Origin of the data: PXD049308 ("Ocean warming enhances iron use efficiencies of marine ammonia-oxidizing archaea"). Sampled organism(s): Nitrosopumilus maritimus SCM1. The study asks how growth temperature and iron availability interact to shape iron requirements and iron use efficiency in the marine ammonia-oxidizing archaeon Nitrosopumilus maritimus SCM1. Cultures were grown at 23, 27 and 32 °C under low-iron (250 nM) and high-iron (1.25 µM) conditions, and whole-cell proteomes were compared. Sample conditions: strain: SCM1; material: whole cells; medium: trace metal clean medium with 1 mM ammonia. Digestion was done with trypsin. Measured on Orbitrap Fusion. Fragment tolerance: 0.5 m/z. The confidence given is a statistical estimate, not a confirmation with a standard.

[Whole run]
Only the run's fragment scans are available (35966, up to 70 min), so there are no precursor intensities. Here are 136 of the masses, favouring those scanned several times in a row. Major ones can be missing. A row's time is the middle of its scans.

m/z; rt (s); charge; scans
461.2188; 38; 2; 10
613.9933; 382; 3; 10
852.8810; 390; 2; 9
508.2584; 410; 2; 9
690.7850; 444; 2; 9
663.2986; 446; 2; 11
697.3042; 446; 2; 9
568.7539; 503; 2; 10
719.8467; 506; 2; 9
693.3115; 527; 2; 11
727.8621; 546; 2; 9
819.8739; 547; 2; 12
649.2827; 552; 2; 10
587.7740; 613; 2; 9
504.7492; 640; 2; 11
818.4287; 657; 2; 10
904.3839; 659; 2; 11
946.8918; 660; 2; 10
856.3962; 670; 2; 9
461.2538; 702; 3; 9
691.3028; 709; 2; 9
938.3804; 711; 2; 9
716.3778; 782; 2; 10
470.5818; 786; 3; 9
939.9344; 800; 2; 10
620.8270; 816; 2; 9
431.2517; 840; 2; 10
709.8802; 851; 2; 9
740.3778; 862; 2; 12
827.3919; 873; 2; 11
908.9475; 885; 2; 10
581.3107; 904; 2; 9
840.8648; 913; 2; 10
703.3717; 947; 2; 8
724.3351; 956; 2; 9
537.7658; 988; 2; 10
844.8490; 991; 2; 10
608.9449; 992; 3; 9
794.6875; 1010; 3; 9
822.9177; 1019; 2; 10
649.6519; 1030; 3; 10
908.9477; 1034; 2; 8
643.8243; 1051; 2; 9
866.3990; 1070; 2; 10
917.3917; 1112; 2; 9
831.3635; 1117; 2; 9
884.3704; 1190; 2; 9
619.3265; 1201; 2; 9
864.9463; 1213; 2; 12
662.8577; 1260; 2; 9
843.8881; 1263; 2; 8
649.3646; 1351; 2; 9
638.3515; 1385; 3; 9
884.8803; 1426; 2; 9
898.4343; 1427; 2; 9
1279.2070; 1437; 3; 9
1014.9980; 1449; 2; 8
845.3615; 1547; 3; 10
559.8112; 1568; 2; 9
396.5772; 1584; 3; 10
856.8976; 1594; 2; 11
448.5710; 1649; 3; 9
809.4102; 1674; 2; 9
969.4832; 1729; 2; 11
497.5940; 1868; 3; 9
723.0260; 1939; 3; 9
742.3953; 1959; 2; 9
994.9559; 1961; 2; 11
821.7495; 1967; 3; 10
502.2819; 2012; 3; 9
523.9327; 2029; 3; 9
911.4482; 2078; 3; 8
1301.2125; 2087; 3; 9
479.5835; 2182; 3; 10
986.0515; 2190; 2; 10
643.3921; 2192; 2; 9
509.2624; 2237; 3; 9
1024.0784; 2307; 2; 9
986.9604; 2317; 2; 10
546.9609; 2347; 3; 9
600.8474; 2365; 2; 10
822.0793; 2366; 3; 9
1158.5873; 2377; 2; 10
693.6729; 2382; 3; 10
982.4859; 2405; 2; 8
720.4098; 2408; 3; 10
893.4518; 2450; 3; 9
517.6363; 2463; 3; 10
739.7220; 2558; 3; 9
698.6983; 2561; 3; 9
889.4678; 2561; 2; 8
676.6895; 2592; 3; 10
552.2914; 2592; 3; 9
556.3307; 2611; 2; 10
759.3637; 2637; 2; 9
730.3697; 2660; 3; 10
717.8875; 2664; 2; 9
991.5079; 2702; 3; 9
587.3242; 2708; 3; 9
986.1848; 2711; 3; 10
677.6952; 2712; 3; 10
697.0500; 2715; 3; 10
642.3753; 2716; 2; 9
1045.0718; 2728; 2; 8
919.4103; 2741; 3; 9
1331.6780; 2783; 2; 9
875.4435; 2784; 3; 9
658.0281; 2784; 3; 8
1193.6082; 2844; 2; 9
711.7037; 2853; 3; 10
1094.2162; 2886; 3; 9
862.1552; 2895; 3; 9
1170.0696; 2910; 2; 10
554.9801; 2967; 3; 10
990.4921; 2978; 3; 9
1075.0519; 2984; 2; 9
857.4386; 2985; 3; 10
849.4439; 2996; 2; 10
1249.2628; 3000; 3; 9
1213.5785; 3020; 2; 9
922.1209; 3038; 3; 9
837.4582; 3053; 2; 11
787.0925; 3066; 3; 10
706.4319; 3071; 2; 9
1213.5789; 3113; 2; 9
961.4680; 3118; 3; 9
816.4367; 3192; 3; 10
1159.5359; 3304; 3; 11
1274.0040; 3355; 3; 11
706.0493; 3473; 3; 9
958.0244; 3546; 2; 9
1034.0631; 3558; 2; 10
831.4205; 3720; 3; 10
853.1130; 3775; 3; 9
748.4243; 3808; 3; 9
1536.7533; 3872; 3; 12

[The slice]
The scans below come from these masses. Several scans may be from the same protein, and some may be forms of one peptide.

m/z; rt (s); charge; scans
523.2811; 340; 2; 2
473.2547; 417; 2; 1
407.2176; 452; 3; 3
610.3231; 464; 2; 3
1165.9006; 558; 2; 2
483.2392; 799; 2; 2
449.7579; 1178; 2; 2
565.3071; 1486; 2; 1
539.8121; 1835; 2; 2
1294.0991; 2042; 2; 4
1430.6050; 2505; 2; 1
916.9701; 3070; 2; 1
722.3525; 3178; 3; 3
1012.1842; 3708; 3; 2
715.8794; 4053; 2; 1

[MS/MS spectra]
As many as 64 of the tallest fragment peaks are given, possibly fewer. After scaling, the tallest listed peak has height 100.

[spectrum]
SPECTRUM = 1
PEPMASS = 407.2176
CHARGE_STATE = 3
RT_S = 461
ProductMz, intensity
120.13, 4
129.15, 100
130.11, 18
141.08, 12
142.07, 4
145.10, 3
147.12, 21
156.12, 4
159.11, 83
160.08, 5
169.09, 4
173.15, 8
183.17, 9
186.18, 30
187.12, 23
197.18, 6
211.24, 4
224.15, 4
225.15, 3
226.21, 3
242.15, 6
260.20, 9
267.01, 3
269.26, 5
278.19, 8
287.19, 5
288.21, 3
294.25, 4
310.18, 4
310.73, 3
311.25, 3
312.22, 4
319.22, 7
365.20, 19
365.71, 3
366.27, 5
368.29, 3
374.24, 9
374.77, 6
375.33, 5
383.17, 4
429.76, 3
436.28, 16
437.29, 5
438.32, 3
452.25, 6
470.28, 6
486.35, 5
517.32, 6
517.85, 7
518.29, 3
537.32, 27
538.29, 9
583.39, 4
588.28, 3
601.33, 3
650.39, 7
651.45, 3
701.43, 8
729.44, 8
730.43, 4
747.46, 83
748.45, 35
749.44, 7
Suggested sequence: DATGKPLTASMK
Assignment confidence: confident
From: Transcription initiation factor IIB (tfb, A9A391)
Fragment matches: 129.15 is y(1)-H2O; 747.46 is y(7); 159.11 is a(2); 748.45 is y(7) isotope; 537.32 is y(5); 147.12 is y(1); 365.20 is y(3); 436.28 is y(4); 260.20 is a(3) or y(2)-H2O; 374.24 is y(7)++; 538.29 is y(5) isotope; 183.17 is y(3)++; 729.44 is y(7)-H2O; 278.19 is y(2); 650.39 is y(6); 517.32 is y(10)++; 437.29 is y(4) isotope; 169.09 is b(2)-H2O; 651.45 is y(6) isotope

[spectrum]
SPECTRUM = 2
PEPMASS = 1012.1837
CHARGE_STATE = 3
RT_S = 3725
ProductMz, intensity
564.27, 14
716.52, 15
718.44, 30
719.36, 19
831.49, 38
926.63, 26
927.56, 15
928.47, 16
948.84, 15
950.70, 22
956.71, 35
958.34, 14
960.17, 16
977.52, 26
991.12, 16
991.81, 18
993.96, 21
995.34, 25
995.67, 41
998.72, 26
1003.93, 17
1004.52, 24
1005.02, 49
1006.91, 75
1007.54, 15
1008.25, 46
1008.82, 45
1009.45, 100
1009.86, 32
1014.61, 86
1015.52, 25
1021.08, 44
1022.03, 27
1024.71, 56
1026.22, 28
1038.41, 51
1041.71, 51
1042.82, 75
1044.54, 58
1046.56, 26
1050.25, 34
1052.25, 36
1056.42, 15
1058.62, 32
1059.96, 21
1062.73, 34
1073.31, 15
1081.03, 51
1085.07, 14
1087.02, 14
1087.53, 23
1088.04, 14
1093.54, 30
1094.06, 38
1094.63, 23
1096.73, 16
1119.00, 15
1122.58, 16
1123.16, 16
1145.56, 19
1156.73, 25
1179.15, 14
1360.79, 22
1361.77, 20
Suggested sequence: LSLHGVLYC(cam)LDVLDMTEKEIDIMAQK
Assignment confidence: unlikely
From: Uncharacterized protein (Nmar_1203, A9A5U4), if the peptide is right
Fragment matches: 1044.54 is b(18)++; 1156.73 is b(10) or b(20)-H2O++

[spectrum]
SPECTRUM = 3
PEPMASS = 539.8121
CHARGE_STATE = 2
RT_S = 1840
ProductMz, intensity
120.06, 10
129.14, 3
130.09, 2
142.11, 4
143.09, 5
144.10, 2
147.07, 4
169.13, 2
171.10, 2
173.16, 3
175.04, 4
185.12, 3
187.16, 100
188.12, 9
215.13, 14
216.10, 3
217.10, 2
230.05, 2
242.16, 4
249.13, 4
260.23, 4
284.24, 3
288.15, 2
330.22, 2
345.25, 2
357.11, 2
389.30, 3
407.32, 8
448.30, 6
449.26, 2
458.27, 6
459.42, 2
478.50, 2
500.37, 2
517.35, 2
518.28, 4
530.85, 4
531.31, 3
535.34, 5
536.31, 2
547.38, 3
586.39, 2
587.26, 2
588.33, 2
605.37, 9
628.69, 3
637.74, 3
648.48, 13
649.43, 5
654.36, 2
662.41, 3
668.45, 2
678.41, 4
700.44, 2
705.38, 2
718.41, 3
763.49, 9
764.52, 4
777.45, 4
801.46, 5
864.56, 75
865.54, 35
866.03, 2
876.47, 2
Suggested sequence: TITDIQFLK
Assignment confidence: confident
From: Uncharacterized protein (Nmar_1445, A9A3S9)
Fragment matches: 187.16 is a(2); 864.56 is y(7); 865.54 is y(7) isotope; 215.13 is b(2); 648.48 is y(5); 120.06 is imm(F); 763.49 is y(6); 407.32 is y(3); 535.34 is y(4); 649.43 is y(5) isotope; 801.46 is b(7)-H2O; 147.07 is y(1); 260.23 is y(2); 530.85 is p-H2O++; 764.52 is y(6) isotope; 389.30 is y(3)-H2O; 129.14 is y(1)-H2O; 288.15 is a(3); 536.31 is y(4) isotope; 654.36 is b(6)-H2O

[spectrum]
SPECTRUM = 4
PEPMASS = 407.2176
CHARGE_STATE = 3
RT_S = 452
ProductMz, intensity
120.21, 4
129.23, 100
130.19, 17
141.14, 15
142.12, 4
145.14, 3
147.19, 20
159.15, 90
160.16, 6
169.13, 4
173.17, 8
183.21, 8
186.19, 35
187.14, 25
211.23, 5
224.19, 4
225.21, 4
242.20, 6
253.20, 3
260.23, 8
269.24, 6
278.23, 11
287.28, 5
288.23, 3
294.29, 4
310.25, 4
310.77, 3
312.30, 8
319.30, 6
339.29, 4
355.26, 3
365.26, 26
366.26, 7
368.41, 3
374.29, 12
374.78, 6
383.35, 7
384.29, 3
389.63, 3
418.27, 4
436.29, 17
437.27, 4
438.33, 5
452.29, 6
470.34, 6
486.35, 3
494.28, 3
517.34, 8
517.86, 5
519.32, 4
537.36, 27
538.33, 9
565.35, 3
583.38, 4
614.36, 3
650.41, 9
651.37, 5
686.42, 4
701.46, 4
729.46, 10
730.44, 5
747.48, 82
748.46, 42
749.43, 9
Same precursor as scan 1 and at about the same time. The peaks in common include that scan's y(3), y(3)++, y(4), y(5), y(6), y(7), y(7)++ and y(10)++.
Suggested sequence: DATGKPLTASMK
Assignment confidence: confident
From: Transcription initiation factor IIB (tfb, A9A391)
Fragment matches: 129.23 is y(1)-H2O; 159.15 is a(2); 747.48 is y(7); 748.46 is y(7) isotope; 537.36 is y(5); 365.26 is y(3); 147.19 is y(1); 436.29 is y(4); 374.29 is y(7)++; 278.23 is y(2); 729.46 is y(7)-H2O; 538.33 is y(5) isotope; 650.41 is y(6); 183.21 is y(3)++; 517.34 is y(10)++; 366.26 is y(3) isotope; 438.33 is y(8)++; 651.37 is y(6) isotope; 418.27 is y(4)-H2O; 437.27 is y(4) isotope; 169.13 is b(2)-H2O; 519.32 is y(5)-H2O

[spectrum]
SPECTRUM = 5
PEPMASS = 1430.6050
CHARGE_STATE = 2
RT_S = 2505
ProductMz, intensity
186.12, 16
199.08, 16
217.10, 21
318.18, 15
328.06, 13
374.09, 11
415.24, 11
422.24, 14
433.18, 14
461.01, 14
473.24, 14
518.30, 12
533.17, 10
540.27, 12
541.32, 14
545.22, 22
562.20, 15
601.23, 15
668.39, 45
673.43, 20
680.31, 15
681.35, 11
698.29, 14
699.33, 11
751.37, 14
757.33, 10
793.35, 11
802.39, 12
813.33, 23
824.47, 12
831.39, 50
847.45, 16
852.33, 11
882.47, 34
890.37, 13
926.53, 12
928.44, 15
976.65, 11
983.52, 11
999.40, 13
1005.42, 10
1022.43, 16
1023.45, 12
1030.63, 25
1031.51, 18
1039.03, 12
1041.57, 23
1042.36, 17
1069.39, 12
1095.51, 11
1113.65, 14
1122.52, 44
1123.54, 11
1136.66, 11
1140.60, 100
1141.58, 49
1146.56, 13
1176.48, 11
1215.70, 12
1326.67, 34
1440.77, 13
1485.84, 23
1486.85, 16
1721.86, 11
Suggested sequence: EEDVKDDPLVWNC(cam)FNANDFSESET
Assignment confidence: confident
From: Uncharacterized protein (Nmar_1445, A9A3S9)
Fragment matches: 1140.60 is b(10); 831.39 is b(7); 1141.58 is b(10) isotope; 1122.52 is b(10)-H2O; 1326.67 is b(11); 813.33 is b(7)-H2O; 1041.57 is b(9); 928.44 is y(8) or b(8); 601.23 is b(5); 318.18 is y(3)-H2O; 698.29 is b(6)-H2O; 473.24 is b(4); 999.40 is y(9); 1440.77 is b(12); 699.33 is y(6) or b(6)-NH3; 1095.51 is y(10)-H2O; 374.09 is b(3)

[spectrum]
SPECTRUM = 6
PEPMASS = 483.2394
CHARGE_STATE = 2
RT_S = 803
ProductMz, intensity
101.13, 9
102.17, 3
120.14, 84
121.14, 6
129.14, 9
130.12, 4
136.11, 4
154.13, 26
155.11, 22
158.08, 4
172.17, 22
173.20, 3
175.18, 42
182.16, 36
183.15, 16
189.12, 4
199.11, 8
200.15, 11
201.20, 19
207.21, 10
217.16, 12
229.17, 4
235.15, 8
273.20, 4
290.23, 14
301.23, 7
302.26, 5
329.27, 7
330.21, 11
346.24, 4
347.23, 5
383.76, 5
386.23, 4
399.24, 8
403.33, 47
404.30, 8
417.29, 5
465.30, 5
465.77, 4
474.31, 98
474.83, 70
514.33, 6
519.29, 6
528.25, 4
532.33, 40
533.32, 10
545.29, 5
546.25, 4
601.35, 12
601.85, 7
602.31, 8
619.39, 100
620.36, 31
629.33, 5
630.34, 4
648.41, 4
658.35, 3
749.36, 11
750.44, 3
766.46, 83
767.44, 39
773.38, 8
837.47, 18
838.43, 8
Suggested sequence: QAFSELDR
Assignment confidence: confident
From: Transcription initiation factor IIB (tfb, A9A391)
Fragment matches: 619.39 is y(5); 474.31 is p-H2O++; 120.14 is imm(F); 766.46 is y(6); 403.33 is y(3); 175.18 is y(1); 532.33 is y(4); 767.44 is y(6) isotope; 182.16 is b(2)-H2O; 620.36 is y(5) isotope; 172.17 is a(2); 837.47 is y(7); 290.23 is y(2); 601.35 is y(5)-H2O; 200.15 is b(2); 749.36 is y(6)-NH3; 330.21 is b(3)-NH3; 533.32 is y(4) isotope; 101.13 is a(1); 404.30 is y(3) isotope; 838.43 is y(7) isotope; 773.38 is b(7)-H2O; 329.27 is b(3)-H2O; 514.33 is y(4)-H2O; 417.29 is b(4)-NH3; 347.23 is b(3); 383.76 is y(6)++; 545.29 is b(5)-H2O; 648.41 is a(6); 386.23 is y(3)-NH3; 158.08 is y(1)-NH3; 273.20 is y(2)-NH3; 750.44 is y(6)-NH3 isotope; 658.35 is b(6)-H2O

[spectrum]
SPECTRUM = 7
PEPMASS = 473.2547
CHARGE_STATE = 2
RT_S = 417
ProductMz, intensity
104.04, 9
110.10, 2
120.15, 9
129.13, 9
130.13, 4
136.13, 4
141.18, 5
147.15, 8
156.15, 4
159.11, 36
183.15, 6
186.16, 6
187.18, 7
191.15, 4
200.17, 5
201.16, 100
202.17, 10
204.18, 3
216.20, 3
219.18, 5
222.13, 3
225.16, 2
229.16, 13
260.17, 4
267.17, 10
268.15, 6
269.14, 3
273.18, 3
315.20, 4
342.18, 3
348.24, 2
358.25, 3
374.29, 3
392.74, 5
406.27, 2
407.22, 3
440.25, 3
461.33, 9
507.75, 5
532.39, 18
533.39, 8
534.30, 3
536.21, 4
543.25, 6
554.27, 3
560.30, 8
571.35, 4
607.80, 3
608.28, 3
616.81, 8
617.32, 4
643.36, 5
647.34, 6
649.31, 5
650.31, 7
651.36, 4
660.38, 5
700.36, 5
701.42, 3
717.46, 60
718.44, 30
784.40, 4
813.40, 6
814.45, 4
Suggested sequence: DIGQASNIK
Assignment confidence: confident
From: Transcription initiation factor IIB (tfb, A9A391)
Fragment matches: 201.16 is a(2); 717.46 is y(7); 718.44 is y(7) isotope; 532.39 is y(5); 229.16 is b(2); 129.13 is y(1)-H2O; 461.33 is y(4); 533.39 is y(5) isotope; 147.15 is y(1); 660.38 is y(6); 700.36 is y(7)-NH3; 643.36 is y(6)-NH3; 260.17 is y(2); 374.29 is y(3); 554.27 is b(6)-H2O

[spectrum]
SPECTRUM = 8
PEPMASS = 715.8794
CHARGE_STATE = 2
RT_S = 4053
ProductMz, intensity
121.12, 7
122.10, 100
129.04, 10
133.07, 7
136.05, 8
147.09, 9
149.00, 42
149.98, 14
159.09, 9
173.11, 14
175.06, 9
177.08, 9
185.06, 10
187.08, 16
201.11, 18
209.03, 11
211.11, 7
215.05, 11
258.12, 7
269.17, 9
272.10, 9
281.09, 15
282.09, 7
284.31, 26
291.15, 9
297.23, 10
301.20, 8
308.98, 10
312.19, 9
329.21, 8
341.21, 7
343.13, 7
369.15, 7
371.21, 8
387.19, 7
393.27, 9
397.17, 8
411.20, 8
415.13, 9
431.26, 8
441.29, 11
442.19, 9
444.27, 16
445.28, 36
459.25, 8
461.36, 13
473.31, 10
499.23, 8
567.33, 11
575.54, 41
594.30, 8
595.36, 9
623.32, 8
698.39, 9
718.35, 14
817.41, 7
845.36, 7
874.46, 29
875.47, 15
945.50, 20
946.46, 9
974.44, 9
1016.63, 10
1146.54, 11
Suggested sequence: DVAEAAGVTEVTIR
Assignment confidence: probable
From: Transcription initiation factor IIB (tfb, A9A391)
Fragment matches: 874.46 is y(8); 945.50 is y(9); 187.08 is a(2); 875.47 is y(8) isotope; 718.35 is y(6); 215.05 is b(2); 473.31 is y(9)++; 1016.63 is y(10); 175.06 is y(1); 415.13 is b(4); 946.46 is y(9) isotope; 397.17 is b(4)-H2O; 371.21 is y(3)-H2O; 817.41 is y(7); 387.19 is a(4); 258.12 is a(3)

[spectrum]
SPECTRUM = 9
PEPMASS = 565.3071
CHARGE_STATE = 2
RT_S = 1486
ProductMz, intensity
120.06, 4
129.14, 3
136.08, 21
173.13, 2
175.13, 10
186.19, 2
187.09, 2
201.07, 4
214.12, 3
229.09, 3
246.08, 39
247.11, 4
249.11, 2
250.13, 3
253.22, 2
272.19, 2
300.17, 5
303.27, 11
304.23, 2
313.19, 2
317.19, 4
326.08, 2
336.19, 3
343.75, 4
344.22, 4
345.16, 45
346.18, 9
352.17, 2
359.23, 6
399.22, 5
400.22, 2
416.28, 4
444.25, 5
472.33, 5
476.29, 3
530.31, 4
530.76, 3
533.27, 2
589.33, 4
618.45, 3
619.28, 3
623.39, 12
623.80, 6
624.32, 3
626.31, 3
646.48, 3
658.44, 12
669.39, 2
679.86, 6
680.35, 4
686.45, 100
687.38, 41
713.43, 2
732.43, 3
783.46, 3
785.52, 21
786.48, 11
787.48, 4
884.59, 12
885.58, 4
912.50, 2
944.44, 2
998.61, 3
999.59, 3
Suggested sequence: MNVVPLVSDR
Assignment confidence: confident
From: Uncharacterized protein (Nmar_1445, A9A3S9)
Fragment matches: 686.45 is y(6); 345.16 is b(3); 687.38 is y(6) isotope; 246.08 is b(2); 785.52 is y(7); 884.59 is y(8); 786.48 is y(7) isotope; 175.13 is y(1); 359.23 is y(3)-H2O; 444.25 is b(4); 885.58 is y(8) isotope; 416.28 is a(4); 343.75 is y(6)++; 589.33 is y(5); 317.19 is a(3); 229.09 is b(2)-NH3; 998.61 is y(9); 476.29 is y(4); 669.39 is y(6)-NH3; 272.19 is y(2)-H2O

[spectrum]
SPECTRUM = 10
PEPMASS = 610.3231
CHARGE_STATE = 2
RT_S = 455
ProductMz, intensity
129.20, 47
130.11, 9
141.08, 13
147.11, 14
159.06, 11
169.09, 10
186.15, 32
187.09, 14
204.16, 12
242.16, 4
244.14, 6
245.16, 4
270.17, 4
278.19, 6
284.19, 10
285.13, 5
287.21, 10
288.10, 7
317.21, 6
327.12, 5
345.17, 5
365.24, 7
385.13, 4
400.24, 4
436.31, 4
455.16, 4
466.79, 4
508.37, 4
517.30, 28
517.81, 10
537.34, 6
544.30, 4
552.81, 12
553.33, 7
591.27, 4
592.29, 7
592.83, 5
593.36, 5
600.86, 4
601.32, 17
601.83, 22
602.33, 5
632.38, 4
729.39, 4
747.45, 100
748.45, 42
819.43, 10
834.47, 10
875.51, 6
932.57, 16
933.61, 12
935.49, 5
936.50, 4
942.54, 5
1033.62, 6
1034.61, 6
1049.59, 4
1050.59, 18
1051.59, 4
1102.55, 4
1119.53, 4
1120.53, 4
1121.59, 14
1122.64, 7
The same neutral mass as scan 1, in a different charge state and at about the same time. The peaks in common include scan 1's y(1), y(2), y(3), y(4), y(5), y(7) and y(10)++.
Suggested sequence: DATGKPLTASMK
Assignment confidence: confident
From: Transcription initiation factor IIB (tfb, A9A391)
Fragment matches: 747.45 is y(7); 129.20 is y(1)-H2O; 748.45 is y(7) isotope; 517.30 is y(10)++; 601.32 is p-H2O++; 932.57 is y(9); 147.11 is y(1); 187.09 is b(2); 933.61 is y(9) isotope; 552.81 is y(11)++; 159.06 is a(2); 169.09 is b(2)-H2O; 288.10 is b(3); 365.24 is y(3); 553.33 is b(6)-NH3; 1033.62 is y(10); 875.51 is y(8); 317.21 is a(4); 278.19 is y(2); 537.34 is y(5); 942.54 is b(10); 327.12 is b(4)-H2O; 345.17 is b(4); 270.17 is b(3)-H2O; 436.31 is y(4); 632.38 is y(6)-H2O; 729.39 is y(7)-H2O; 466.79 is y(9)++; 455.16 is b(5)-H2O

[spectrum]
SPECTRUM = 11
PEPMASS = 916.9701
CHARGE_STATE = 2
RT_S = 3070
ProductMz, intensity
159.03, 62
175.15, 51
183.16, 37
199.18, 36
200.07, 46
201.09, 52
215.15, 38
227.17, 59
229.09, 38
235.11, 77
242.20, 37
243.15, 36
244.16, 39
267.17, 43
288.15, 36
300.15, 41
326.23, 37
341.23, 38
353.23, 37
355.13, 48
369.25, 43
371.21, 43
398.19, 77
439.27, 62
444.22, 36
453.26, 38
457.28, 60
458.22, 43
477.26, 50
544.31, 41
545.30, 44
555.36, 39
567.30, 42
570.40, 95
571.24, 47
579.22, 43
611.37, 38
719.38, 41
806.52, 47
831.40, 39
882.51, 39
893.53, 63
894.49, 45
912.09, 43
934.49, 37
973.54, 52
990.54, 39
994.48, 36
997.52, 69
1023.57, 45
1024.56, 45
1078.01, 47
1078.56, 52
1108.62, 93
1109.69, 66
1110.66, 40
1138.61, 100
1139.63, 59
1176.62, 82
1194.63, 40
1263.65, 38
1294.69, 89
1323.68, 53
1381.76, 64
Suggested sequence: LGISAQPLLENSLDDFT
Assignment confidence: probable
From: Zn-dependent metallo-hydrolase RNA specificity domain-containing protein (Nmar_1113, A9A4N1)
Fragment matches: 570.40 is b(6); 893.53 is b(9); 571.24 is b(6) isotope; 894.49 is b(9) isotope; 267.17 is y(2); 371.21 is b(4); 1263.65 is y(11); 353.23 is b(4)-H2O

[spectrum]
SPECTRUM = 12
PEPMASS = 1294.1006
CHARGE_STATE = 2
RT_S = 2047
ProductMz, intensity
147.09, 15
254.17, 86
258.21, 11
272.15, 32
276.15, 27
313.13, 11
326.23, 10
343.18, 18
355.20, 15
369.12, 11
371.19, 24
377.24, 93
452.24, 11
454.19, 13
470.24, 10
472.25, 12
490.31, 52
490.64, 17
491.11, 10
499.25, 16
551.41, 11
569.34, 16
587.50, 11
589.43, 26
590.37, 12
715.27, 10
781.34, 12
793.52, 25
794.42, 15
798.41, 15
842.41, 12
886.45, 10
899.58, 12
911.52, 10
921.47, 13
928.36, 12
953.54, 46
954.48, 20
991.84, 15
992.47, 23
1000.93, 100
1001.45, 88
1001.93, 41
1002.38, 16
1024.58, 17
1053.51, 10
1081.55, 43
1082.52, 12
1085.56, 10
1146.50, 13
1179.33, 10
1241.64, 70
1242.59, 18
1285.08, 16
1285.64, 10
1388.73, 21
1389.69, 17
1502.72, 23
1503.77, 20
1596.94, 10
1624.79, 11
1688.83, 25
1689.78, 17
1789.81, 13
Suggested sequence: GTLVTDPNTGENFC(cam)GAC(cam)GFVITEK
Assignment confidence: confident
From: Transcription initiation factor IIB (tfb, A9A391)
Fragment matches: 1000.93 is y(18)++; 377.24 is y(3); 254.17 is b(3)-H2O; 1241.64 is y(11); 490.31 is y(4); 953.54 is y(8); 1081.55 is y(10); 272.15 is b(3); 276.15 is y(2); 589.43 is y(5); 1688.83 is y(15); 793.52 is y(7); 371.19 is b(4); 1502.72 is y(13); 1388.73 is y(12); 1503.77 is y(13) isotope; 954.48 is y(8) isotope; 1242.59 is y(11) isotope; 1389.69 is y(12) isotope; 1689.78 is y(15) isotope; 1024.58 is y(9); 569.34 is b(6)-H2O; 1285.08 is p-H2O++; 147.09 is y(1); 798.41 is b(8); 794.42 is y(7) isotope; 1789.81 is y(16); 899.58 is b(9); 472.25 is b(5); 1082.52 is y(10) isotope; 781.34 is b(8)-NH3; 590.37 is y(5) isotope; 587.50 is b(6); 258.21 is y(2)-H2O; 886.45 is y(16)-H2O++; 1085.56 is b(11)

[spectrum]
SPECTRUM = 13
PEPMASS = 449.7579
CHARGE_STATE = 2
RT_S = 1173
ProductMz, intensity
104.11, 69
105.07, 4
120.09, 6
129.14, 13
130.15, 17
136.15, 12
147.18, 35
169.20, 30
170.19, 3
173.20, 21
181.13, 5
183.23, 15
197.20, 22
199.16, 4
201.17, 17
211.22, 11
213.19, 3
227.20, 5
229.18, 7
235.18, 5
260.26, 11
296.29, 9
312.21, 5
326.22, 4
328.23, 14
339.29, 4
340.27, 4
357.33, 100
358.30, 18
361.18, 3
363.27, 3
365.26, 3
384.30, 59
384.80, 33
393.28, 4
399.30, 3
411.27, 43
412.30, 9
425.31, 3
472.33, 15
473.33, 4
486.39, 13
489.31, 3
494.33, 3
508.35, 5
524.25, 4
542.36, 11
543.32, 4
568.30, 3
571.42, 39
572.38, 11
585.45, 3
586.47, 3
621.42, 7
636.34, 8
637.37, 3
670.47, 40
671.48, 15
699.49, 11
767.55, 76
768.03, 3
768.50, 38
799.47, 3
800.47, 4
Suggested sequence: MPVVDPIK
Assignment confidence: confident
From: Transcription initiation factor IIB (tfb, A9A391)
Fragment matches: 357.33 is y(3); 767.55 is y(7); 384.30 is y(7)++; 670.47 is y(6); 571.42 is y(5); 147.18 is y(1); 358.30 is y(3) isotope; 201.17 is a(2); 130.15 is y(1)-NH3; 671.48 is y(6) isotope; 472.33 is y(4); 328.23 is b(3); 129.14 is y(1)-H2O; 572.38 is y(5) isotope; 542.36 is b(5); 211.22 is b(2)-H2O; 260.26 is y(2); 621.42 is b(6)-H2O; 229.18 is b(2); 473.33 is y(4) isotope; 543.32 is b(5) isotope; 339.29 is y(3)-H2O; 524.25 is b(5)-H2O; 399.30 is a(4)

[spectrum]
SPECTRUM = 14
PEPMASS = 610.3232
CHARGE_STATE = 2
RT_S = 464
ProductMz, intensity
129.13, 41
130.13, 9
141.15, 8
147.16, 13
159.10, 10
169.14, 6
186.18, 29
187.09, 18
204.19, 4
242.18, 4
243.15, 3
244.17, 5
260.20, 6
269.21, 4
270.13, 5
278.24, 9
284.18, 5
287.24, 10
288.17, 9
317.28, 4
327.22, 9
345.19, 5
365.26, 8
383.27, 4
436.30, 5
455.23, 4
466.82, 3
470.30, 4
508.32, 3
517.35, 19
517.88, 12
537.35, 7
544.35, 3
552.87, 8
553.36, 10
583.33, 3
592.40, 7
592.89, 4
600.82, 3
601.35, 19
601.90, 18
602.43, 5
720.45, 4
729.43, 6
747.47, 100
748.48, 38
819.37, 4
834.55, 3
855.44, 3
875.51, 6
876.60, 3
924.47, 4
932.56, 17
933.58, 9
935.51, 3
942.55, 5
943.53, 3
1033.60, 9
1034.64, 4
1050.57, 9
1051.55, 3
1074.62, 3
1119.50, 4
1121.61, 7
Same precursor as scan 10 and at about the same time. The peaks in common include scan 10's y(5), y(7), y(8), y(9), y(9)++, y(10), y(10)++ and y(11)++.
Suggested sequence: DATGKPLTASMK
Assignment confidence: confident
From: Transcription initiation factor IIB (tfb, A9A391)
Fragment matches: 747.47 is y(7); 129.13 is y(1)-H2O; 748.48 is y(7) isotope; 517.35 is y(10)++; 601.35 is p-H2O++; 187.09 is b(2); 932.56 is y(9); 147.16 is y(1); 159.10 is a(2); 288.17 is b(3); 933.58 is y(9) isotope; 327.22 is b(4)-H2O; 1033.60 is y(10); 278.24 is y(2); 365.26 is y(3); 552.87 is y(11)++; 537.35 is y(5); 169.14 is b(2)-H2O; 875.51 is y(8); 729.43 is y(7)-H2O; 436.30 is y(4); 942.55 is b(10); 270.13 is b(3)-H2O; 345.19 is b(4); 455.23 is b(5)-H2O; 1034.64 is y(10) isotope; 924.47 is b(10)-H2O; 876.60 is y(8) isotope; 943.53 is b(10) isotope; 855.44 is b(9); 466.82 is y(9)++

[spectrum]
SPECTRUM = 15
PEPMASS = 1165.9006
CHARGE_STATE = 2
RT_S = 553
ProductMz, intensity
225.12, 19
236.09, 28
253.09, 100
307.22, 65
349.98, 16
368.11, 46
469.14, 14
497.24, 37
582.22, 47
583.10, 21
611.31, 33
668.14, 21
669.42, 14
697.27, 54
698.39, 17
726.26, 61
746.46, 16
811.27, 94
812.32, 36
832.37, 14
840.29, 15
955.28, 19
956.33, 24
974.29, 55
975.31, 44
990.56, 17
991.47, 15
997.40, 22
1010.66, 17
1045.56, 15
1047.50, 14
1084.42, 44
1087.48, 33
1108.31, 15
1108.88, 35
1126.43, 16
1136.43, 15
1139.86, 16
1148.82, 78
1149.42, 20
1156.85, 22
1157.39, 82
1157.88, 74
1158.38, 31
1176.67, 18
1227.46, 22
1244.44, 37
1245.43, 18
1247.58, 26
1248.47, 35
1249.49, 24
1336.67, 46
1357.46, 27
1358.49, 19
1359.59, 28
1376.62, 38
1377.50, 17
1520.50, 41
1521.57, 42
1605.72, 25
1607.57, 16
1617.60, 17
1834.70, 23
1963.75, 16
Suggested sequence: DHDENDNDEC(cam)LYNDC(cam)DC(cam)K
Assignment confidence: confident
From: Uncharacterized protein (Nmar_1445, A9A3S9)
Fragment matches: 253.09 is b(2); 811.27 is y(6); 1157.39 is p-H2O++; 1157.88 is p-NH3++; 307.22 is y(2); 726.26 is b(6); 974.29 is y(7); 697.27 is y(5); 582.22 is y(4); 368.11 is b(3); 1084.42 is b(9); 1521.57 is b(12) isotope; 1520.50 is b(12); 1376.62 is y(10); 1244.44 is b(10); 497.24 is b(4); 812.32 is y(6) isotope; 1108.88 is y(17)++; 1087.48 is y(8); 611.31 is b(5); 1359.59 is y(10)-NH3; 236.09 is b(2)-NH3; 1357.46 is b(11); 1247.58 is y(9); 1605.72 is y(12); 956.33 is y(7)-H2O; 1834.70 is y(14); 1227.46 is b(10)-NH3; 583.10 is y(4) isotope; 955.28 is b(8); 225.12 is a(2); 1245.43 is b(10) isotope; 1377.50 is y(10) isotope; 698.39 is y(5) isotope; 1617.60 is b(13)-NH3; 746.46 is y(11)++; 1963.75 is y(15); 840.29 is b(7); 469.14 is a(4)

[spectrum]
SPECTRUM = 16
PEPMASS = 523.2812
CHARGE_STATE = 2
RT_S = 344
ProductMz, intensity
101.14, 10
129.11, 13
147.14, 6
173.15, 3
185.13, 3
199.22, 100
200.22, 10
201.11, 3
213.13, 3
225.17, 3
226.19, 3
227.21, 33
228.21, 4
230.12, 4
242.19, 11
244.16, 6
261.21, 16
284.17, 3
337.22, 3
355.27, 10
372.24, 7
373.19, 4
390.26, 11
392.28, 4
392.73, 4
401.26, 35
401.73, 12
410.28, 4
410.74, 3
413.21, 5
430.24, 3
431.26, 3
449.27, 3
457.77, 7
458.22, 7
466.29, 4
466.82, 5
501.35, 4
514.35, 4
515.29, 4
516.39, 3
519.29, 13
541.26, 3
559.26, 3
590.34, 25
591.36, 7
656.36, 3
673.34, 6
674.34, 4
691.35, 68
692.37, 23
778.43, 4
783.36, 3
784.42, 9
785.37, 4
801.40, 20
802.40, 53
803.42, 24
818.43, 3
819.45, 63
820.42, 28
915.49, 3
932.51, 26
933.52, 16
Suggested sequence: ILQTAEENK
Assignment confidence: confident
From: Transcription initiation factor IIB (tfb, A9A391)
Fragment matches: 199.22 is a(2); 691.35 is y(6); 819.45 is y(7); 802.40 is y(7)-NH3; 401.26 is y(7)-H2O++; 227.21 is b(2); 820.42 is y(7) isotope; 932.51 is y(8); 590.34 is y(5); 803.42 is y(7)-NH3 isotope; 692.37 is y(6) isotope; 801.40 is y(7)-H2O; 261.21 is y(2); 933.52 is y(8) isotope; 519.29 is y(4); 129.11 is y(1)-H2O; 390.26 is y(3); 355.27 is b(3); 591.36 is y(5) isotope; 372.24 is y(3)-H2O; 147.14 is y(1); 244.16 is y(2)-NH3; 673.34 is y(6)-H2O; 466.82 is y(8)++; 501.35 is y(4)-H2O; 410.28 is y(7)++; 514.35 is p-H2O++; 656.36 is b(6); 337.22 is b(3)-H2O; 915.49 is y(8)-NH3

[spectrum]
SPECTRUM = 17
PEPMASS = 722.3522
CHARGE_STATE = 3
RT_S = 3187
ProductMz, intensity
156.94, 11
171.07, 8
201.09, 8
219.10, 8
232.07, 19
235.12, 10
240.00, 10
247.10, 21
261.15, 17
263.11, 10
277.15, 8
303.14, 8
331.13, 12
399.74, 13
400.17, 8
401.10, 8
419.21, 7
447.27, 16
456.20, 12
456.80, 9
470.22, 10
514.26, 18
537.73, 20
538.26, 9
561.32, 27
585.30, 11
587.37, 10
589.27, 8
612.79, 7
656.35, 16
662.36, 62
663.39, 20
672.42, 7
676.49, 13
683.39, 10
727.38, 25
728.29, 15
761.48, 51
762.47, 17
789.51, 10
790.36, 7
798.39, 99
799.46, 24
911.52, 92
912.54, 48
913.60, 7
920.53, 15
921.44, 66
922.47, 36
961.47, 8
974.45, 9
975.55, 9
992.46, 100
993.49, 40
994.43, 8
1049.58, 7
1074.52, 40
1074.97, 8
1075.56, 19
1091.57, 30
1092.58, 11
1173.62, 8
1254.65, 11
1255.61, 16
Suggested sequence: DPMGLAAAALYVAC(cam)VTNGENK
Assignment confidence: confident
From: Transcription initiation factor IIB (tfb, A9A391)
Fragment matches: 992.46 is y(9); 798.39 is b(9); 911.52 is b(10) or y(18)++; 921.44 is y(8); 662.36 is y(6); 761.48 is y(7); 993.49 is y(9) isotope; 1074.52 is b(11); 922.47 is y(8) isotope; 1091.57 is y(10); 561.32 is y(5); 727.38 is b(8); 799.46 is b(9) isotope; 663.39 is y(6) isotope; 514.26 is b(5); 261.15 is y(2); 762.47 is y(7) isotope; 656.35 is b(7); 447.27 is y(4); 728.29 is b(8) isotope; 456.20 is b(10)++; 1092.58 is y(10) isotope; 1254.65 is y(11); 585.30 is b(6); 587.37 is b(12)++; 975.55 is y(9)-NH3; 974.45 is y(9)-H2O; 1173.62 is b(12)

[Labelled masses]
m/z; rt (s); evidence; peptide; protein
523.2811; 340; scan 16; ILQTAEENK; tfb
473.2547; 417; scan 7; DIGQASNIK; tfb
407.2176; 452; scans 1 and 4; DATGKPLTASMK; tfb
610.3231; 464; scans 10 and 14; DATGKPLTASMK; tfb
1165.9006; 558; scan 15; DHDENDNDEC(cam)LYNDC(cam)DC(cam)K; Uncharacterized protein (A9A3S9)
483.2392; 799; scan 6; QAFSELDR; tfb
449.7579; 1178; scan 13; MPVVDPIK; tfb
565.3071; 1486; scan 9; MNVVPLVSDR; Uncharacterized protein (A9A3S9)
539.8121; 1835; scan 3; TITDIQFLK; Uncharacterized protein (A9A3S9)
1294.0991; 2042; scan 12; GTLVTDPNTGENFC(cam)GAC(cam)GFVITEK; tfb
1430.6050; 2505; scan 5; EEDVKDDPLVWNC(cam)FNANDFSESET; Uncharacterized protein (A9A3S9)
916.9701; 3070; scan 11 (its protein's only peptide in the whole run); LGISAQPLLENSLDDFT; Zn-dependent metallo-hydrolase RNA specificity domain-containing protein (A9A4N1) (rests on one peptide)
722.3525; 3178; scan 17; DPMGLAAAALYVAC(cam)VTNGENK; tfb
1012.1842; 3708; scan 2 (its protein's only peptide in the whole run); LSLHGVLYC(cam)LDVLDMTEKEIDIMAQK (only a guess); Uncharacterized protein (A9A5U4), if the peptide is right (rests on one peptide)
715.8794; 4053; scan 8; DVAEAAGVTEVTIR; tfb

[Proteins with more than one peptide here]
- Scans 1, 4, 6, 7, 8, 10, 12, 13, 14, 16 and 17: 8 peptides of Transcription initiation factor IIB (tfb, A9A391). These scans cover residues 17-40, 84-95, 120-127, 183-191, 210-217, 239-247, 253-273 and 277-290 of its 302 residues.
- Scans 3, 5, 9 and 15: 4 peptides of Uncharacterized protein (Nmar_1445, A9A3S9). These scans cover residues 22-31, 128-145 and 160-192 of its 192 residues.